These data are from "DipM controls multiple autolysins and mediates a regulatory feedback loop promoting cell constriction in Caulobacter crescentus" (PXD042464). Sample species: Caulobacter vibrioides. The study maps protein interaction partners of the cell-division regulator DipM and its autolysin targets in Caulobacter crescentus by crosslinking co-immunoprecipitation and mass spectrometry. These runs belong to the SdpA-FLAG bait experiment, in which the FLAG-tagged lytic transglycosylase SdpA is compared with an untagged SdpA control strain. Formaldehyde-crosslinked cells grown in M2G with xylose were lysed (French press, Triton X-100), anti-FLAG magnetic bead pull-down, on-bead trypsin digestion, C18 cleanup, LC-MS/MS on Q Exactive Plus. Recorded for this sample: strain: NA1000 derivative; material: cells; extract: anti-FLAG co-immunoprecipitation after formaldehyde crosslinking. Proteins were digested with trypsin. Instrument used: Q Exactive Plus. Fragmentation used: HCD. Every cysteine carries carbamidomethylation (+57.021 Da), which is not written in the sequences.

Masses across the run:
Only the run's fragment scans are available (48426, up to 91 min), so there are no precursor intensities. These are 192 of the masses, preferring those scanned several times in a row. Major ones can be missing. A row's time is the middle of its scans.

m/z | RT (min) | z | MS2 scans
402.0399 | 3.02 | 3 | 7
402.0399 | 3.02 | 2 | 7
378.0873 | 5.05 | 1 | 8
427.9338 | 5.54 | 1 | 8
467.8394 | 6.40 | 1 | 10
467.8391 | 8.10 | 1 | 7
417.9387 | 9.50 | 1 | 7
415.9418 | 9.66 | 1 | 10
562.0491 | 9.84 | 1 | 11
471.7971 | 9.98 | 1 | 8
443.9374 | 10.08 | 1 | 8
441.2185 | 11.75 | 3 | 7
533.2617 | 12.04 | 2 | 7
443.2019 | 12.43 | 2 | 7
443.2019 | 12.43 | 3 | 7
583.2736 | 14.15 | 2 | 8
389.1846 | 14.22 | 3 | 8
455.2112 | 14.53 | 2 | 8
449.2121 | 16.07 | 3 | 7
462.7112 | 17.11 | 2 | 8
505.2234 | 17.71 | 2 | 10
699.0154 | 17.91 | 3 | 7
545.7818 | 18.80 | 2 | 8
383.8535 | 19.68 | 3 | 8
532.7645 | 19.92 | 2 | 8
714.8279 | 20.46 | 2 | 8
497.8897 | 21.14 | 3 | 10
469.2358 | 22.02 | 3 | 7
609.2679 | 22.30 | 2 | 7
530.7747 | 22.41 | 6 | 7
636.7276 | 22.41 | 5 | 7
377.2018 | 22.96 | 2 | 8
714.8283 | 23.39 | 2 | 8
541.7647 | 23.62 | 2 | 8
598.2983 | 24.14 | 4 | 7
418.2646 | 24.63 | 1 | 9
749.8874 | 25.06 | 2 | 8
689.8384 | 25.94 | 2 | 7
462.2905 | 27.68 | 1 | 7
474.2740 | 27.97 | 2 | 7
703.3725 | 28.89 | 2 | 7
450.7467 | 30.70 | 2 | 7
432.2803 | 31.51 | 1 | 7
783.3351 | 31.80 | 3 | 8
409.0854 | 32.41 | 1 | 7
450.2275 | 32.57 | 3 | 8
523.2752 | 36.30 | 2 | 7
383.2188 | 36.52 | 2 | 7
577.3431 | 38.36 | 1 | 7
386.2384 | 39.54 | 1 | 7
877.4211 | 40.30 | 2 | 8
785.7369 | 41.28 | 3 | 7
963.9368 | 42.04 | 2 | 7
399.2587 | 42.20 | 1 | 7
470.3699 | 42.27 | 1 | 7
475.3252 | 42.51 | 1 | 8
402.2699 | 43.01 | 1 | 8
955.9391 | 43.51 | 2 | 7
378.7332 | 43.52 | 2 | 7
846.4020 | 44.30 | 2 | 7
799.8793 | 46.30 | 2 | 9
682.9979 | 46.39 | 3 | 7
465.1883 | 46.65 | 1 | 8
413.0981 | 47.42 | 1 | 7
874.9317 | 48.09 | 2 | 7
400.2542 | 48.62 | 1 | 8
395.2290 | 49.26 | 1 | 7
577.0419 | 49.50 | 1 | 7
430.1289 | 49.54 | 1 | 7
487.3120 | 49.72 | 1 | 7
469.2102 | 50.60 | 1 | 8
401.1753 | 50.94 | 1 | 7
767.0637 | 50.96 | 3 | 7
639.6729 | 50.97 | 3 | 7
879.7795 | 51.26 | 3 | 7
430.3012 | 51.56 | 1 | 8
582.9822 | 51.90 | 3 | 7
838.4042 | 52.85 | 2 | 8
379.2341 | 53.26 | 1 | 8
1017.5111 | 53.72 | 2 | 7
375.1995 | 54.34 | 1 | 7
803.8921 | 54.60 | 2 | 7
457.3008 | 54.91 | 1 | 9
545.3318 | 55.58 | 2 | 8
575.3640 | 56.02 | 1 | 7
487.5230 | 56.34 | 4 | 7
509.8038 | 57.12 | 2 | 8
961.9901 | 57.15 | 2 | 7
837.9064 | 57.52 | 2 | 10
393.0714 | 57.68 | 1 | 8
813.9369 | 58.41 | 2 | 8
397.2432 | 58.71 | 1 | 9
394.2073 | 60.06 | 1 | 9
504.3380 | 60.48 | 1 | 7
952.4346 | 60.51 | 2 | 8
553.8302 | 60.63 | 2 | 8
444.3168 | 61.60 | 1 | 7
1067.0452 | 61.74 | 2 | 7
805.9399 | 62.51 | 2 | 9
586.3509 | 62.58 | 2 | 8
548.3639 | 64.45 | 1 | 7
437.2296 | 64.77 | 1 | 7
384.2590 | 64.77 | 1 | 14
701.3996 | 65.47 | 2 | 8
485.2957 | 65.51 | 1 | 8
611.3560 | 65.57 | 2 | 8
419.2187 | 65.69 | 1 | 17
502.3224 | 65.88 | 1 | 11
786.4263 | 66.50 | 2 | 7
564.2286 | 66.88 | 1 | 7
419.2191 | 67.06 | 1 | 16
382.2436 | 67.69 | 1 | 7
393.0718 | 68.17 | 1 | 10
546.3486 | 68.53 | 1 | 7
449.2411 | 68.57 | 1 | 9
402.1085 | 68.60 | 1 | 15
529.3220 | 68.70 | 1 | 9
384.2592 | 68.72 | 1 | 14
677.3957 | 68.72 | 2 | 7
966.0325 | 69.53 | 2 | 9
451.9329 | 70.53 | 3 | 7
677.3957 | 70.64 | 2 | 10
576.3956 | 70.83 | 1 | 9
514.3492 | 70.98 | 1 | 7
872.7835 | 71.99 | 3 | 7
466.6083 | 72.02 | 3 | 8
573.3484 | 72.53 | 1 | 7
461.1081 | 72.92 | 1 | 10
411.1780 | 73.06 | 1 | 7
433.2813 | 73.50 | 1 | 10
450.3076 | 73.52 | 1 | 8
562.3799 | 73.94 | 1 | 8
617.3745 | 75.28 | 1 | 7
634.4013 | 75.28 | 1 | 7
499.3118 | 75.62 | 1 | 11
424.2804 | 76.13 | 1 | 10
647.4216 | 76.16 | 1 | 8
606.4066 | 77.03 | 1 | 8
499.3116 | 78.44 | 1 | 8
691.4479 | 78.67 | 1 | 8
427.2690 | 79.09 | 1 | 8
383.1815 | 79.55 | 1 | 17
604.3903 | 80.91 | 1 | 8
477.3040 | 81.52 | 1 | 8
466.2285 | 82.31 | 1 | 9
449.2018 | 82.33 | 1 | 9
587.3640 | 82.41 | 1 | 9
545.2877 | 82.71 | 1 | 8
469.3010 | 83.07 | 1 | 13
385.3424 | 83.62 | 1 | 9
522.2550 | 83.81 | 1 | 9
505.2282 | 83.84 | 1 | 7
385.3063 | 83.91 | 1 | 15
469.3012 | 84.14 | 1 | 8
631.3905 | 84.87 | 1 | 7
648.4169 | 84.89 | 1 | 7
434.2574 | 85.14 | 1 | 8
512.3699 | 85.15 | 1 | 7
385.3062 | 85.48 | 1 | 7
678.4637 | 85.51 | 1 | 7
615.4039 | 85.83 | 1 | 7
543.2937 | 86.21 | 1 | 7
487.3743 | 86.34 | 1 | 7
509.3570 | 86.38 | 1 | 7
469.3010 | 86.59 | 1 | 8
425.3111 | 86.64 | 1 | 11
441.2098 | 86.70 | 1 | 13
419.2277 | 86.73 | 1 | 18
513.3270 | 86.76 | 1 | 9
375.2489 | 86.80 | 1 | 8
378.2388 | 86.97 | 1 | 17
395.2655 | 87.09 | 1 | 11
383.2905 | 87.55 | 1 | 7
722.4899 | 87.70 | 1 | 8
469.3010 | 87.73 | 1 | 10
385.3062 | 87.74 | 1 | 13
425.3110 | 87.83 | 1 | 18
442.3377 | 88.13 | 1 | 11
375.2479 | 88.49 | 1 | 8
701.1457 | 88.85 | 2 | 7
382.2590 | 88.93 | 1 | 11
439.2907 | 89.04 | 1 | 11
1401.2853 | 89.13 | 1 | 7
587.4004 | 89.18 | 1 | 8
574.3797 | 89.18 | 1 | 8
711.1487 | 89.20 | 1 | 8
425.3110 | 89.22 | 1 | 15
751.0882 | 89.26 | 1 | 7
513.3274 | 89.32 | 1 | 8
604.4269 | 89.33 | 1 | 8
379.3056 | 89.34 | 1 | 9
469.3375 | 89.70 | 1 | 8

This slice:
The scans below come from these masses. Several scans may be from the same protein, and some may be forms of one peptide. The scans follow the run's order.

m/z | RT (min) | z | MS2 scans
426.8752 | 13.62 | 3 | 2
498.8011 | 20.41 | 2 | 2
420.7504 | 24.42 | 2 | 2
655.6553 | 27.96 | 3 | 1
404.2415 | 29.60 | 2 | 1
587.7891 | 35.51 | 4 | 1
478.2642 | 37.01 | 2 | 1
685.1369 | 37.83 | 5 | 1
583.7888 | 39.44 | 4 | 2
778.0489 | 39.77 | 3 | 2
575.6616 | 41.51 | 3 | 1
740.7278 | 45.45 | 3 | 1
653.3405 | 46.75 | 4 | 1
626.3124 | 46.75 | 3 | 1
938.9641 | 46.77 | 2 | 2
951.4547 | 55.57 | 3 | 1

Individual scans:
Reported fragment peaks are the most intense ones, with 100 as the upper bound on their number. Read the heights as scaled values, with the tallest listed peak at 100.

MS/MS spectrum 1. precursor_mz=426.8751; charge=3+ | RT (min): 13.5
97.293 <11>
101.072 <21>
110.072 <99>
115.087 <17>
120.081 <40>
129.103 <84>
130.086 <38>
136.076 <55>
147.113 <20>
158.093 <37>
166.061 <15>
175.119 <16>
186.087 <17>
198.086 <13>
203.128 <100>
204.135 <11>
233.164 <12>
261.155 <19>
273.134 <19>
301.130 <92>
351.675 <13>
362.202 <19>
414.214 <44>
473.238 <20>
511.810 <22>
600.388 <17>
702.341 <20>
Annotation:
| m/z | ion |
|---|---|
| 147.113 | y1 +K |
| 204.135 | y2 +G |
| 261.155 | y3 +G |
| 362.202 | y4 +T |
| 702.341 | y7 +PDQ |
| 351.675 | y7^2 |
| 414.214 | b3 +IYH |
| 129.103 | y1-18 |
| 130.086 | y1-17 |
| 473.238 | y5-17 |
| 273.134 | int. YH-28 |
| 301.130 | int. YH |
| 101.072 | Q immonium |
| 110.072 | H immonium |
| 136.076 | Y immonium |
Candidate sequences:
#1 IYHYPDQTGGK | 99%

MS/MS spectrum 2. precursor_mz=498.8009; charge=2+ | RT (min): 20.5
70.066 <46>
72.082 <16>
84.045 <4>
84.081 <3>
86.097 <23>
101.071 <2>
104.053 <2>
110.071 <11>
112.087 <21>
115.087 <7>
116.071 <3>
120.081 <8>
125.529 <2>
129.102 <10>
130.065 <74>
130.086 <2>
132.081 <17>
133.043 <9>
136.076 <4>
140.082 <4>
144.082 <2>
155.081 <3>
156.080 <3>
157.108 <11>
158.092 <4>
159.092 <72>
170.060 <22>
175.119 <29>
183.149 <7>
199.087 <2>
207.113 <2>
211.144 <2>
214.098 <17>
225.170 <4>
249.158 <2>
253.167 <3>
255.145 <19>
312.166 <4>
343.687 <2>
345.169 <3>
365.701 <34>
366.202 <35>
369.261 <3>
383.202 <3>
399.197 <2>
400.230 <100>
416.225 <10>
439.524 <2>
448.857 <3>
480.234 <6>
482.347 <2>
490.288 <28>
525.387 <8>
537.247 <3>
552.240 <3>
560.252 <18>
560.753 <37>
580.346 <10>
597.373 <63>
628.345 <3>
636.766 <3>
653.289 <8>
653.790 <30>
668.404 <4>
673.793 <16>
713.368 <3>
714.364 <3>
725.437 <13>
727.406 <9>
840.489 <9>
Annotation:
| m/z | ion |
|---|---|
| 175.119 | y1 +R |
| 400.230 | y4 +AGP |
| 628.345 | y6 +ID |
| 727.406 | y7 +V |
| 840.489 | y8 +L |
| 369.261 | b3 +RLV |
| 482.347 | b4 +I |
| 597.373 | b5 +D |
| 668.404 | b6 +A |
| 725.437 | b7 +G |
| 157.108 | y1-18 |
| 158.092 | y1-17 |
| 255.145 | y2-17 |
| 312.166 | y3-17 |
| 383.202 | y4-17 |
| 253.167 | b2-17 |
| 580.346 | b5-17 |
| 490.288 | precursor-17^2 |
| 155.081 | int. GP |
| 70.066 | P immonium |
| 72.082 | V immonium |
| 86.097 | L/I immonium |
| 112.087 | R-17 immonium |
Candidate sequences:
#1 RLVIDAGPR | 99%

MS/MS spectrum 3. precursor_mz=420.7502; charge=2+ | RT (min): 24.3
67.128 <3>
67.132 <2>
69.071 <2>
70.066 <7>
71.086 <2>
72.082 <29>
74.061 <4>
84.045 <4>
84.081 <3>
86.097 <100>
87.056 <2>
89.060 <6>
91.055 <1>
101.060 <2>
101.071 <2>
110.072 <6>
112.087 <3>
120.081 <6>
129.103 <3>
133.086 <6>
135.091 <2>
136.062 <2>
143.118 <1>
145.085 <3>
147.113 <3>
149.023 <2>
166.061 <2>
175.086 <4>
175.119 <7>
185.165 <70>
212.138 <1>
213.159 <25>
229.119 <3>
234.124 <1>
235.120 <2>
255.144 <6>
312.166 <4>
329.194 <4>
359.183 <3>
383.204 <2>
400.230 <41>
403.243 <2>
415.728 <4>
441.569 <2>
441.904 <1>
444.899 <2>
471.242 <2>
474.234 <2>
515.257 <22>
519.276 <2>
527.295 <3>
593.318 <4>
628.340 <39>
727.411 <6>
Relative to scan 2, this peptide measures about 156.10 Da lighter. Recurring here: scan 2's y1, y4, y6 and y7. Moved by the same mass: that scan's b3 to 213.159 (b2 here).
Annotation:
| m/z | ion |
|---|---|
| 175.119 | y1 +R |
| 329.194 | y3 +GP |
| 400.230 | y4 +A |
| 515.257 | y5 +D |
| 628.340 | y6 +I |
| 727.411 | y7 +V |
| 213.159 | b2 +LV |
| 255.144 | y2-17 |
| 312.166 | y3-17 |
| 383.204 | y4-17 |
| 185.165 | a2 |
| 229.119 | int. ID |
| 70.066 | P immonium |
| 72.082 | V immonium |
| 86.097 | L/I immonium |
| 112.087 | R-17 immonium |
Candidate sequences:
#1 LVIDAGPR | 99%

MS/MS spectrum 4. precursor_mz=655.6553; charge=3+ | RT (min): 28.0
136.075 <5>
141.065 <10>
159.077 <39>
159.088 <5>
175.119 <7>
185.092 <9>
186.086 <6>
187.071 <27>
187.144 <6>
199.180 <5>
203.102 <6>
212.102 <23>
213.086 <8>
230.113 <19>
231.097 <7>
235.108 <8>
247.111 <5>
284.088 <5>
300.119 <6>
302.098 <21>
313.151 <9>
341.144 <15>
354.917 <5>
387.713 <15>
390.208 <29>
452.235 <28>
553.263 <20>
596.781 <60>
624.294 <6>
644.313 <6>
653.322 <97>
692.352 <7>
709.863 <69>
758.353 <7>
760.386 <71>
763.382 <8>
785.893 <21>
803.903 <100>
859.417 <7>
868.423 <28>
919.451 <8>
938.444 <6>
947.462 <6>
Annotation:
| m/z | ion |
|---|---|
| 175.119 | y1 +R |
| 390.208 | y4 +SAG |
| 387.713 | y7^2 +LRD |
| 452.235 | y8^2 +E |
| 553.263 | y10^2 +SD |
| 596.781 | y11^2 +S |
| 653.322 | y12^2 +I |
| 709.863 | y13^2 +I |
| 760.386 | y14^2 +T |
| 803.903 | y15^2 +S |
| 868.423 | y16^2 +E |
| 230.113 | b3 +AGT |
| 947.462 | b10 |
| 644.313 | y6-17 |
| 859.417 | y16-18^2 |
| 212.102 | b3-18 |
| 341.144 | b4-18 |
| 141.065 | int. GT-18 |
| 159.077 | int. GT |
| 203.102 | int. TE-28 |
| 213.086 | int. TE-18 |
| 231.097 | int. TE |
Candidate sequences:
#1 AGTESTIISSDELRDSAGR | 99%

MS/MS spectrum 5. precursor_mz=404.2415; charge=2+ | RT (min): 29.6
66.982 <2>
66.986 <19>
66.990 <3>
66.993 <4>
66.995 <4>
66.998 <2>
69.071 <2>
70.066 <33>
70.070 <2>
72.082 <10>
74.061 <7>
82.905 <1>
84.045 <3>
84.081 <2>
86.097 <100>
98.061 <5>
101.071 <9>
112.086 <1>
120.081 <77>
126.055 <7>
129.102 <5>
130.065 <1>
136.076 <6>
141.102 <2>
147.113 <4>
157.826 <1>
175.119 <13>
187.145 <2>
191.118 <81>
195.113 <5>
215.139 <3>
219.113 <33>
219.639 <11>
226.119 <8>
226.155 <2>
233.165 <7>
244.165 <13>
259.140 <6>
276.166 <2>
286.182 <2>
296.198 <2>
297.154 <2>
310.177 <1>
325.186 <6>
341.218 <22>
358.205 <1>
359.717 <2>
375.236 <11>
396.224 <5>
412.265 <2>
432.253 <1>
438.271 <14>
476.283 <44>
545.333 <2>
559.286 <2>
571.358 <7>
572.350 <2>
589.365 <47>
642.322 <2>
Annotation:
| m/z | ion |
|---|---|
| 175.119 | y1 +R |
| 276.166 | y2 +T |
| 375.236 | y3 +V |
| 476.283 | y4 +T |
| 589.365 | y5 +L |
| 219.113 | b2 +AF |
| 259.140 | y2-17 |
| 358.205 | y3-17 |
| 571.358 | y5-18 |
| 286.182 | y5-18^2 |
| 359.717 | y6-18^2 |
| 191.118 | a2 |
| 187.145 | int. LT-28 |
| 215.139 | int. LT |
| 72.082 | V immonium |
| 74.061 | T immonium |
| 86.097 | L/I immonium |
| 112.086 | R-17 immonium |
| 120.081 | F immonium |
Candidate sequences:
#1 AFLTVTR | 99%
Apparently also in the isolation window: APQVYTIPPPK, 3+, precursor 404.23. Ions: y1 147.113, y2 244.165, b3 297.154, y3 341.218, b4 396.224, y4 438.271, b5 559.286

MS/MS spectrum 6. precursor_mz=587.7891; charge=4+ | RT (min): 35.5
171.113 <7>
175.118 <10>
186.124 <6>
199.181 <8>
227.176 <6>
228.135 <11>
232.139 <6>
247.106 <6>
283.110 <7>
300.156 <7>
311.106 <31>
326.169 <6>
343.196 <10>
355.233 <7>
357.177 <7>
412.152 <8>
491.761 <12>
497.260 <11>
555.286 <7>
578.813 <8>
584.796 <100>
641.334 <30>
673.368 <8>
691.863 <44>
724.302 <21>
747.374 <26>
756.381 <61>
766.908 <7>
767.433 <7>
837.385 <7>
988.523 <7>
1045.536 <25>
Annotation:
| m/z | ion |
|---|---|
| 175.118 | y1 +R |
| 232.139 | y2 +G |
| 497.260 | y4 +QH |
| 357.177 | y6^2 +TD |
| 491.761 | y8^2 +LR |
| 584.796 | y10^2 +GE |
| 641.334 | y11^2 +L |
| 691.863 | y12^2 +T |
| 756.381 | y13^2 +E |
| 311.106 | b2 +M(+15.99)Y |
| 412.152 | b3 +T |
| 724.302 | b7 |
| 837.385 | b8 +I |
| 747.374 | y13-18^2 |
| 247.106 | b2-64 |
| 283.110 | a2 |
| 171.113 | int. GI |
| 228.135 | int. GGI |
| 300.156 | int. TPT |
Candidate sequences:
#1 M(+15.99)YTPTGGIETLGELRTDQHGR | 99%

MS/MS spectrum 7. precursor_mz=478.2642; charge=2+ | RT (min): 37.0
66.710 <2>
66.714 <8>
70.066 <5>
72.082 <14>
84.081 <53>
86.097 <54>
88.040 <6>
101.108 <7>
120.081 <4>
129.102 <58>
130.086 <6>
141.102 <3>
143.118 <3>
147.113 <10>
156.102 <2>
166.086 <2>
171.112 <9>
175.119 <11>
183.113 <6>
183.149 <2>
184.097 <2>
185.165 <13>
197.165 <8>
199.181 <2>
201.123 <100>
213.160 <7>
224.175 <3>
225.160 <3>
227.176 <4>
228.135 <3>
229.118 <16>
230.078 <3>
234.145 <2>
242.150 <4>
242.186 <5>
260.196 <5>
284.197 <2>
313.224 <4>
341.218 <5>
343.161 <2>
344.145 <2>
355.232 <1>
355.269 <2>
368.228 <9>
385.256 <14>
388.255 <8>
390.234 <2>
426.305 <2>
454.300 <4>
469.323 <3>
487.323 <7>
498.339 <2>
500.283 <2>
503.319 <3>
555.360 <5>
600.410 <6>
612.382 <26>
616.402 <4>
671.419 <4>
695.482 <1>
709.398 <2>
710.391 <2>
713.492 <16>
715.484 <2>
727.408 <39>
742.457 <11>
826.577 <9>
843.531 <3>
Annotation:
| m/z | ion |
|---|---|
| 175.119 | y1 +R |
| 385.256 | y3 +PI |
| 498.339 | y4 +L |
| 555.360 | y5 +G |
| 612.382 | y6 +G |
| 727.408 | y7 +D |
| 229.118 | b2 +DL |
| 344.145 | b3 +D |
| 368.228 | y3-17 |
| 709.398 | y7-18 |
| 88.040 | a1 |
| 201.123 | a2 |
| 143.118 | int. GL-28 |
| 171.112 | int. GL |
| 228.135 | int. GGL |
| 230.078 | int. DGG |
| 343.161 | int. LDGG |
| 70.066 | P immonium |
| 86.097 | L/I immonium |
Candidate sequences:
#1 DLDGGLPIR | 99%
Apparently also in the isolation window: KLLIVGALK, 2+, precursor 477.84. Ions: y1 147.113, b2 242.186, y2 260.196, b3 355.269, y4 388.255, y5 487.323, y6 600.410, b7 695.482, y7 713.492, y8 826.577

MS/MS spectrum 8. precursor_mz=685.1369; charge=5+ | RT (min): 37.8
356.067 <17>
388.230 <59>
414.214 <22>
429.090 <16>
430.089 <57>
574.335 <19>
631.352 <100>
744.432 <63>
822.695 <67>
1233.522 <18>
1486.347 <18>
Annotation:
| m/z | ion |
|---|---|
| 388.230 | y4 |
| 574.335 | y6 +SV |
| 631.352 | y7 +G |
| 744.432 | y8 +I |
| 414.214 | b3 +IYH |
| 1233.522 | b21^2 |
| 822.695 | b21^3 |
Candidate sequences:
#1 IYHYPDQTGGKERYPCGQGEEIVIGSVVGGR | 60%

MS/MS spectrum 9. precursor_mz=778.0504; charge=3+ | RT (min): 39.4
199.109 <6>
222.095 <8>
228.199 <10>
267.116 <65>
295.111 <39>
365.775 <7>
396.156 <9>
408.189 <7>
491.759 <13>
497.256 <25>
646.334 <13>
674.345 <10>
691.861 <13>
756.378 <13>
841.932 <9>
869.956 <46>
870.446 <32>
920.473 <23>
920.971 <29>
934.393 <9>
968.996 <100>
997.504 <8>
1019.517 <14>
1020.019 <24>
Against scan 6, this peptide measures about 16.00 Da lighter. Shared peaks include that scan's y4, y8^2, y12^2 and y13^2. Shifted by that mass: that scan's b2 to 295.111, b3 to 396.156.
Annotation:
| m/z | ion |
|---|---|
| 497.256 | y4 |
| 491.759 | y8^2 |
| 691.861 | y12^2 |
| 756.378 | y13^2 +E |
| 869.956 | y16^2 +GGI |
| 920.473 | y17^2 +T |
| 968.996 | y18^2 +P |
| 646.334 | y18^3 |
| 1019.517 | y19^2 +T |
| 295.111 | b2 +MY |
| 396.156 | b3 +T |
| 267.116 | a2 |
| 199.109 | int. TP |
| 920.971 | y17^2 iso1 |
| 1020.019 | y19^2 iso1 |
Candidate sequences:
#1 MYTPTGGIETLGELRTDQHGR | 90%

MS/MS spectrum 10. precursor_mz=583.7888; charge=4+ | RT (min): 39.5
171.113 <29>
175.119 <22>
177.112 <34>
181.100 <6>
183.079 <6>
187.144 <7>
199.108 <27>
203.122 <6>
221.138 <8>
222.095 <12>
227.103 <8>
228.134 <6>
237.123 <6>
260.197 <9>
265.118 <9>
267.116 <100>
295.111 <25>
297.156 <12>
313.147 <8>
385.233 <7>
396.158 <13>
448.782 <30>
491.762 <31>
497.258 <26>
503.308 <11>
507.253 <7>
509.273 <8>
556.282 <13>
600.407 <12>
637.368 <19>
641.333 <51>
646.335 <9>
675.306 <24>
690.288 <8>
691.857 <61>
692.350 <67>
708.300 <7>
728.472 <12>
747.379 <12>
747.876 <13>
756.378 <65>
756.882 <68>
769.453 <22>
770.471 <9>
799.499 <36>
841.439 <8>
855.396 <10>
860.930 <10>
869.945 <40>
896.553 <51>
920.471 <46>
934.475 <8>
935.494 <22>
Same neutral mass as scan 9, in a different charge state and at about the same time. Shared peaks include scan 9's b3, y4, y8^2, y12^2, y13^2, y16^2, y17^2 and y18^3.
Annotation:
| m/z | ion |
|---|---|
| 175.119 | y1 +R |
| 497.258 | y4 +QHG |
| 491.762 | y8^2 |
| 556.282 | y9^2 +E |
| 641.333 | y11^2 +LG |
| 691.857 | y12^2 +T |
| 756.378 | y13^2 +E |
| 841.439 | y15^2 +GI |
| 869.945 | y16^2 +G |
| 920.471 | y17^2 +T |
| 646.335 | y18^3 +P |
| 295.111 | b2 +MY |
| 396.158 | b3 +T |
| 708.300 | b7 |
| 860.930 | b16^2 |
| 747.379 | y13-18^2 |
| 747.876 | y13-17^2 |
| 690.288 | b7-18 |
| 267.116 | a2 |
| 171.113 | int. GI |
| 199.108 | int. TP |
| 228.134 | int. GGI |
| 237.123 | int. YT-28 |
| 265.118 | int. YT |
| 313.147 | int. PTGG |
| 756.882 | y13^2 iso1 |
Candidate sequences:
#1 MYTPTGGIETLGELRTDQHGR | 99%
Apparently also in the isolation window: KQTYGNYPAQLNILK, 3+, precursor 584.32. Ions: y2 260.197, y5 600.407, y7 799.499, b7 855.396, y8 896.553

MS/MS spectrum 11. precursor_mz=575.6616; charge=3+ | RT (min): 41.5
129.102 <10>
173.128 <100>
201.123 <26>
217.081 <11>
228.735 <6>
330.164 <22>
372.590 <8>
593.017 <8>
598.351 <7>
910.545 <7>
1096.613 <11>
Annotation:
| m/z | ion |
|---|---|
| 910.545 | y8 |
| 1096.613 | y9 +W |
| 598.351 | y10^2 +V |
| 201.123 | b2 +TV |
| 129.102 | y1-18 |
| 173.128 | a2 |
| 217.081 | int. TD |
| 330.164 | int. TDI |
Candidate sequences:
#1 TVTDIVWTVHLANKK | 90%

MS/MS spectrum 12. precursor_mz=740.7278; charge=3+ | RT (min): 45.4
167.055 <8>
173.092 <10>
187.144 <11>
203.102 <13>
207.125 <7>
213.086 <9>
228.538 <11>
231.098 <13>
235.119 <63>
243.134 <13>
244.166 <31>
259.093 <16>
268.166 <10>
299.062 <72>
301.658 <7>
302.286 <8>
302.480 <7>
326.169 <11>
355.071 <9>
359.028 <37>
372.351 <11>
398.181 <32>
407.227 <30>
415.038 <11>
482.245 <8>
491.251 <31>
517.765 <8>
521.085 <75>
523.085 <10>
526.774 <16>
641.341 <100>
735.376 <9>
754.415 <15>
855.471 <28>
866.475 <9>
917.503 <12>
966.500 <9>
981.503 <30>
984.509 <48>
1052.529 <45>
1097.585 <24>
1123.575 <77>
Annotation:
| m/z | ion |
|---|---|
| 244.166 | y2 +PK |
| 407.227 | y3 +Y |
| 641.341 | y5 +PH |
| 754.415 | y6 +L |
| 855.471 | y7 +T |
| 984.509 | y8 +E |
| 1097.585 | y9 +I |
| 173.092 | b2 +AT |
| 866.475 | b9 |
| 981.503 | b10 +D |
| 491.251 | b10^2 |
| 1052.529 | b11 +A |
| 526.774 | b11^2 |
| 1123.575 | b12 +A |
| 966.500 | y8-18 |
| 268.166 | b3-18 |
| 735.376 | b8-18 |
| 482.245 | b10-18^2 |
| 517.765 | b11-18^2 |
| 203.102 | int. ET-28 |
| 207.125 | int. PH-28 |
| 213.086 | int. ET-18 |
| 231.098 | int. ET |
| 235.119 | int. PH |
| 243.134 | int. IE |
| 398.181 | int. PHY |
Candidate sequences:
#1 ATIASHATLDAAIETLPHYPK | 99%

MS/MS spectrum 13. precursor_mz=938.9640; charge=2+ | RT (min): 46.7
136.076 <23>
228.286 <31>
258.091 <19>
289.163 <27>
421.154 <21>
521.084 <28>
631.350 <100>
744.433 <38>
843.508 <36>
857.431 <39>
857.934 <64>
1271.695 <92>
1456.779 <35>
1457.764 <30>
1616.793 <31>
Annotation:
| m/z | ion |
|---|---|
| 289.163 | y3 +GGR |
| 631.350 | y7 |
| 744.433 | y8 +I |
| 843.508 | y9 +V |
| 1271.695 | y13 |
| 1456.779 | y15 +GQ |
| 1616.793 | y16 +C |
| 857.431 | y17^2 +P |
| 421.154 | b3 +YPC |
| 258.091 | int. PC |
| 136.076 | Y immonium |
| 857.934 | y17^2 iso1 |
Candidate sequences:
#1 YPCGQGEEIVIGSVVGGR | 90%

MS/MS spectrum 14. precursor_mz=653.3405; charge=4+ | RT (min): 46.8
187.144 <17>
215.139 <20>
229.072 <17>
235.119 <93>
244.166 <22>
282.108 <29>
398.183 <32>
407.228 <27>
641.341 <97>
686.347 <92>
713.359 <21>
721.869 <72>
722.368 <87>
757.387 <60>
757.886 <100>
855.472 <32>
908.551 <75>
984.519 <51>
Against scan 12, this peptide measures about 390.17 Da heavier. Recurring here: scan 12's y2, y3, y5, y7 and y8. Moved by the same mass, divided by the ion's charge: scan 12's b10^2 to 686.347 (b13^2 here), b11^2 to 721.869 (b14^2 here).
Annotation:
| m/z | ion |
|---|---|
| 244.166 | y2 +PK |
| 407.228 | y3 +Y |
| 641.341 | y5 +PH |
| 855.472 | y7 +TL |
| 984.519 | y8 +E |
| 686.347 | b13^2 |
| 721.869 | b14^2 +A |
| 757.387 | b15^2 +A |
| 713.359 | b14-17^2 |
| 187.144 | int. TI-28 |
| 215.139 | int. TI |
| 235.119 | int. PH |
| 398.183 | int. PHY |
| 722.368 | b14^2 iso1 |
| 757.886 | b15^2 iso1 |
Candidate sequences:
#1 FDKATIASHATLDAAIETLPHYPK | 90%

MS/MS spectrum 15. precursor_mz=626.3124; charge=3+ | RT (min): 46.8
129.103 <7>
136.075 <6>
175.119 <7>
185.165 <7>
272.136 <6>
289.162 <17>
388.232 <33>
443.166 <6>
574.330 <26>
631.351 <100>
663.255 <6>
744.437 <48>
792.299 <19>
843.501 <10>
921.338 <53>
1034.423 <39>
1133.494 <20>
Same neutral mass as scan 13, in a different charge state and at about the same time. Shared peaks include that scan's y3, y7, y8 and y9.
Annotation:
| m/z | ion |
|---|---|
| 175.119 | y1 +R |
| 289.162 | y3 +GG |
| 388.232 | y4 +V |
| 574.330 | y6 +SV |
| 631.351 | y7 +G |
| 744.437 | y8 +I |
| 843.501 | y9 +V |
| 663.255 | b6 |
| 792.299 | b7 +E |
| 921.338 | b8 +E |
| 1034.423 | b9 +I |
| 1133.494 | b10 +V |
| 272.136 | y3-17 |
| 136.075 | Y immonium |
Candidate sequences:
#1 YPCGQGEEIVIGSVVGGR | 95%

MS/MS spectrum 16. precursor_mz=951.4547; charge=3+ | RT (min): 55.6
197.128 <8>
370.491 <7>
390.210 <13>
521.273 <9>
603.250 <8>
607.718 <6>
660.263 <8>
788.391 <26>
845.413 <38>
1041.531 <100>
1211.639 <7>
Annotation:
| m/z | ion |
|---|---|
| 390.210 | y4 |
| 788.391 | y8 |
| 845.413 | y9 +G |
| 1041.531 | y11 +PV |
| 521.273 | y11^2 |
| 1211.639 | y13 +GL |
| 197.128 | int. PV |
| 603.250 | int. PETM(+15.99)AG |
Candidate sequences:
#1 VGNSEEFYLGPETM(+15.99)AGLPVGPSVDTGGR | 60%

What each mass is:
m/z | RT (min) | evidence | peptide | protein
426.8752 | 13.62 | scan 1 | IYHYPDQTGGK | L-lysine 6-oxidase (A0A0H3C436)
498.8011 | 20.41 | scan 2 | RLVIDAGPR | L-lysine 6-oxidase (A0A0H3C436)
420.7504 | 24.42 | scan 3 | LVIDAGPR | L-lysine 6-oxidase (A0A0H3C436)
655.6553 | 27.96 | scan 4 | AGTESTIISSDELRDSAGR | L-lysine 6-oxidase (A0A0H3C436)
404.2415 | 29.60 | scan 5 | AFLTVTR | L-lysine 6-oxidase (A0A0H3C436)
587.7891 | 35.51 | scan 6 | M(+15.99)YTPTGGIETLGELRTDQHGR | L-lysine 6-oxidase (A0A0H3C436)
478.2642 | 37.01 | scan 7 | DLDGGLPIR | L-lysine 6-oxidase (A0A0H3C436)
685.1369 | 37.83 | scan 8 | IYHYPDQTGGKERYPCGQGEEIVIGSVVGGR (uncertain) | L-lysine 6-oxidase (A0A0H3C436), if the peptide is right
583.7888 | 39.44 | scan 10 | MYTPTGGIETLGELRTDQHGR | L-lysine 6-oxidase (A0A0H3C436)
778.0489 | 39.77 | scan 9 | MYTPTGGIETLGELRTDQHGR | L-lysine 6-oxidase (A0A0H3C436)
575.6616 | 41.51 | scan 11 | TVTDIVWTVHLANKK | L-lysine 6-oxidase (A0A0H3C436)
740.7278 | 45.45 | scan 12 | ATIASHATLDAAIETLPHYPK | L-lysine 6-oxidase (A0A0H3C436)
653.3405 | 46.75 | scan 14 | FDKATIASHATLDAAIETLPHYPK | L-lysine 6-oxidase (A0A0H3C436)
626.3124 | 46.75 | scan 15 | YPCGQGEEIVIGSVVGGR | L-lysine 6-oxidase (A0A0H3C436)
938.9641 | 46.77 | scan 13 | YPCGQGEEIVIGSVVGGR | L-lysine 6-oxidase (A0A0H3C436)
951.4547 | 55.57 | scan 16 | VGNSEEFYLGPETM(+15.99)AGLPVGPSVDTGGR (uncertain) | L-lysine 6-oxidase (A0A0H3C436), if the peptide is right

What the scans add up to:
- Scans 1, 2, 3, 4, 5, 6, 7, 9, 10, 11, 12, 13, 14 and 15: 11 peptides of L-lysine 6-oxidase (CCNA_00591, A0A0H3C436). These scans cover residues 45-72, 82-92, 95-127, 169-177, 189-212, 222-242 and 436-442 of its 687 residues. Scans 8 and 16 may belong here too.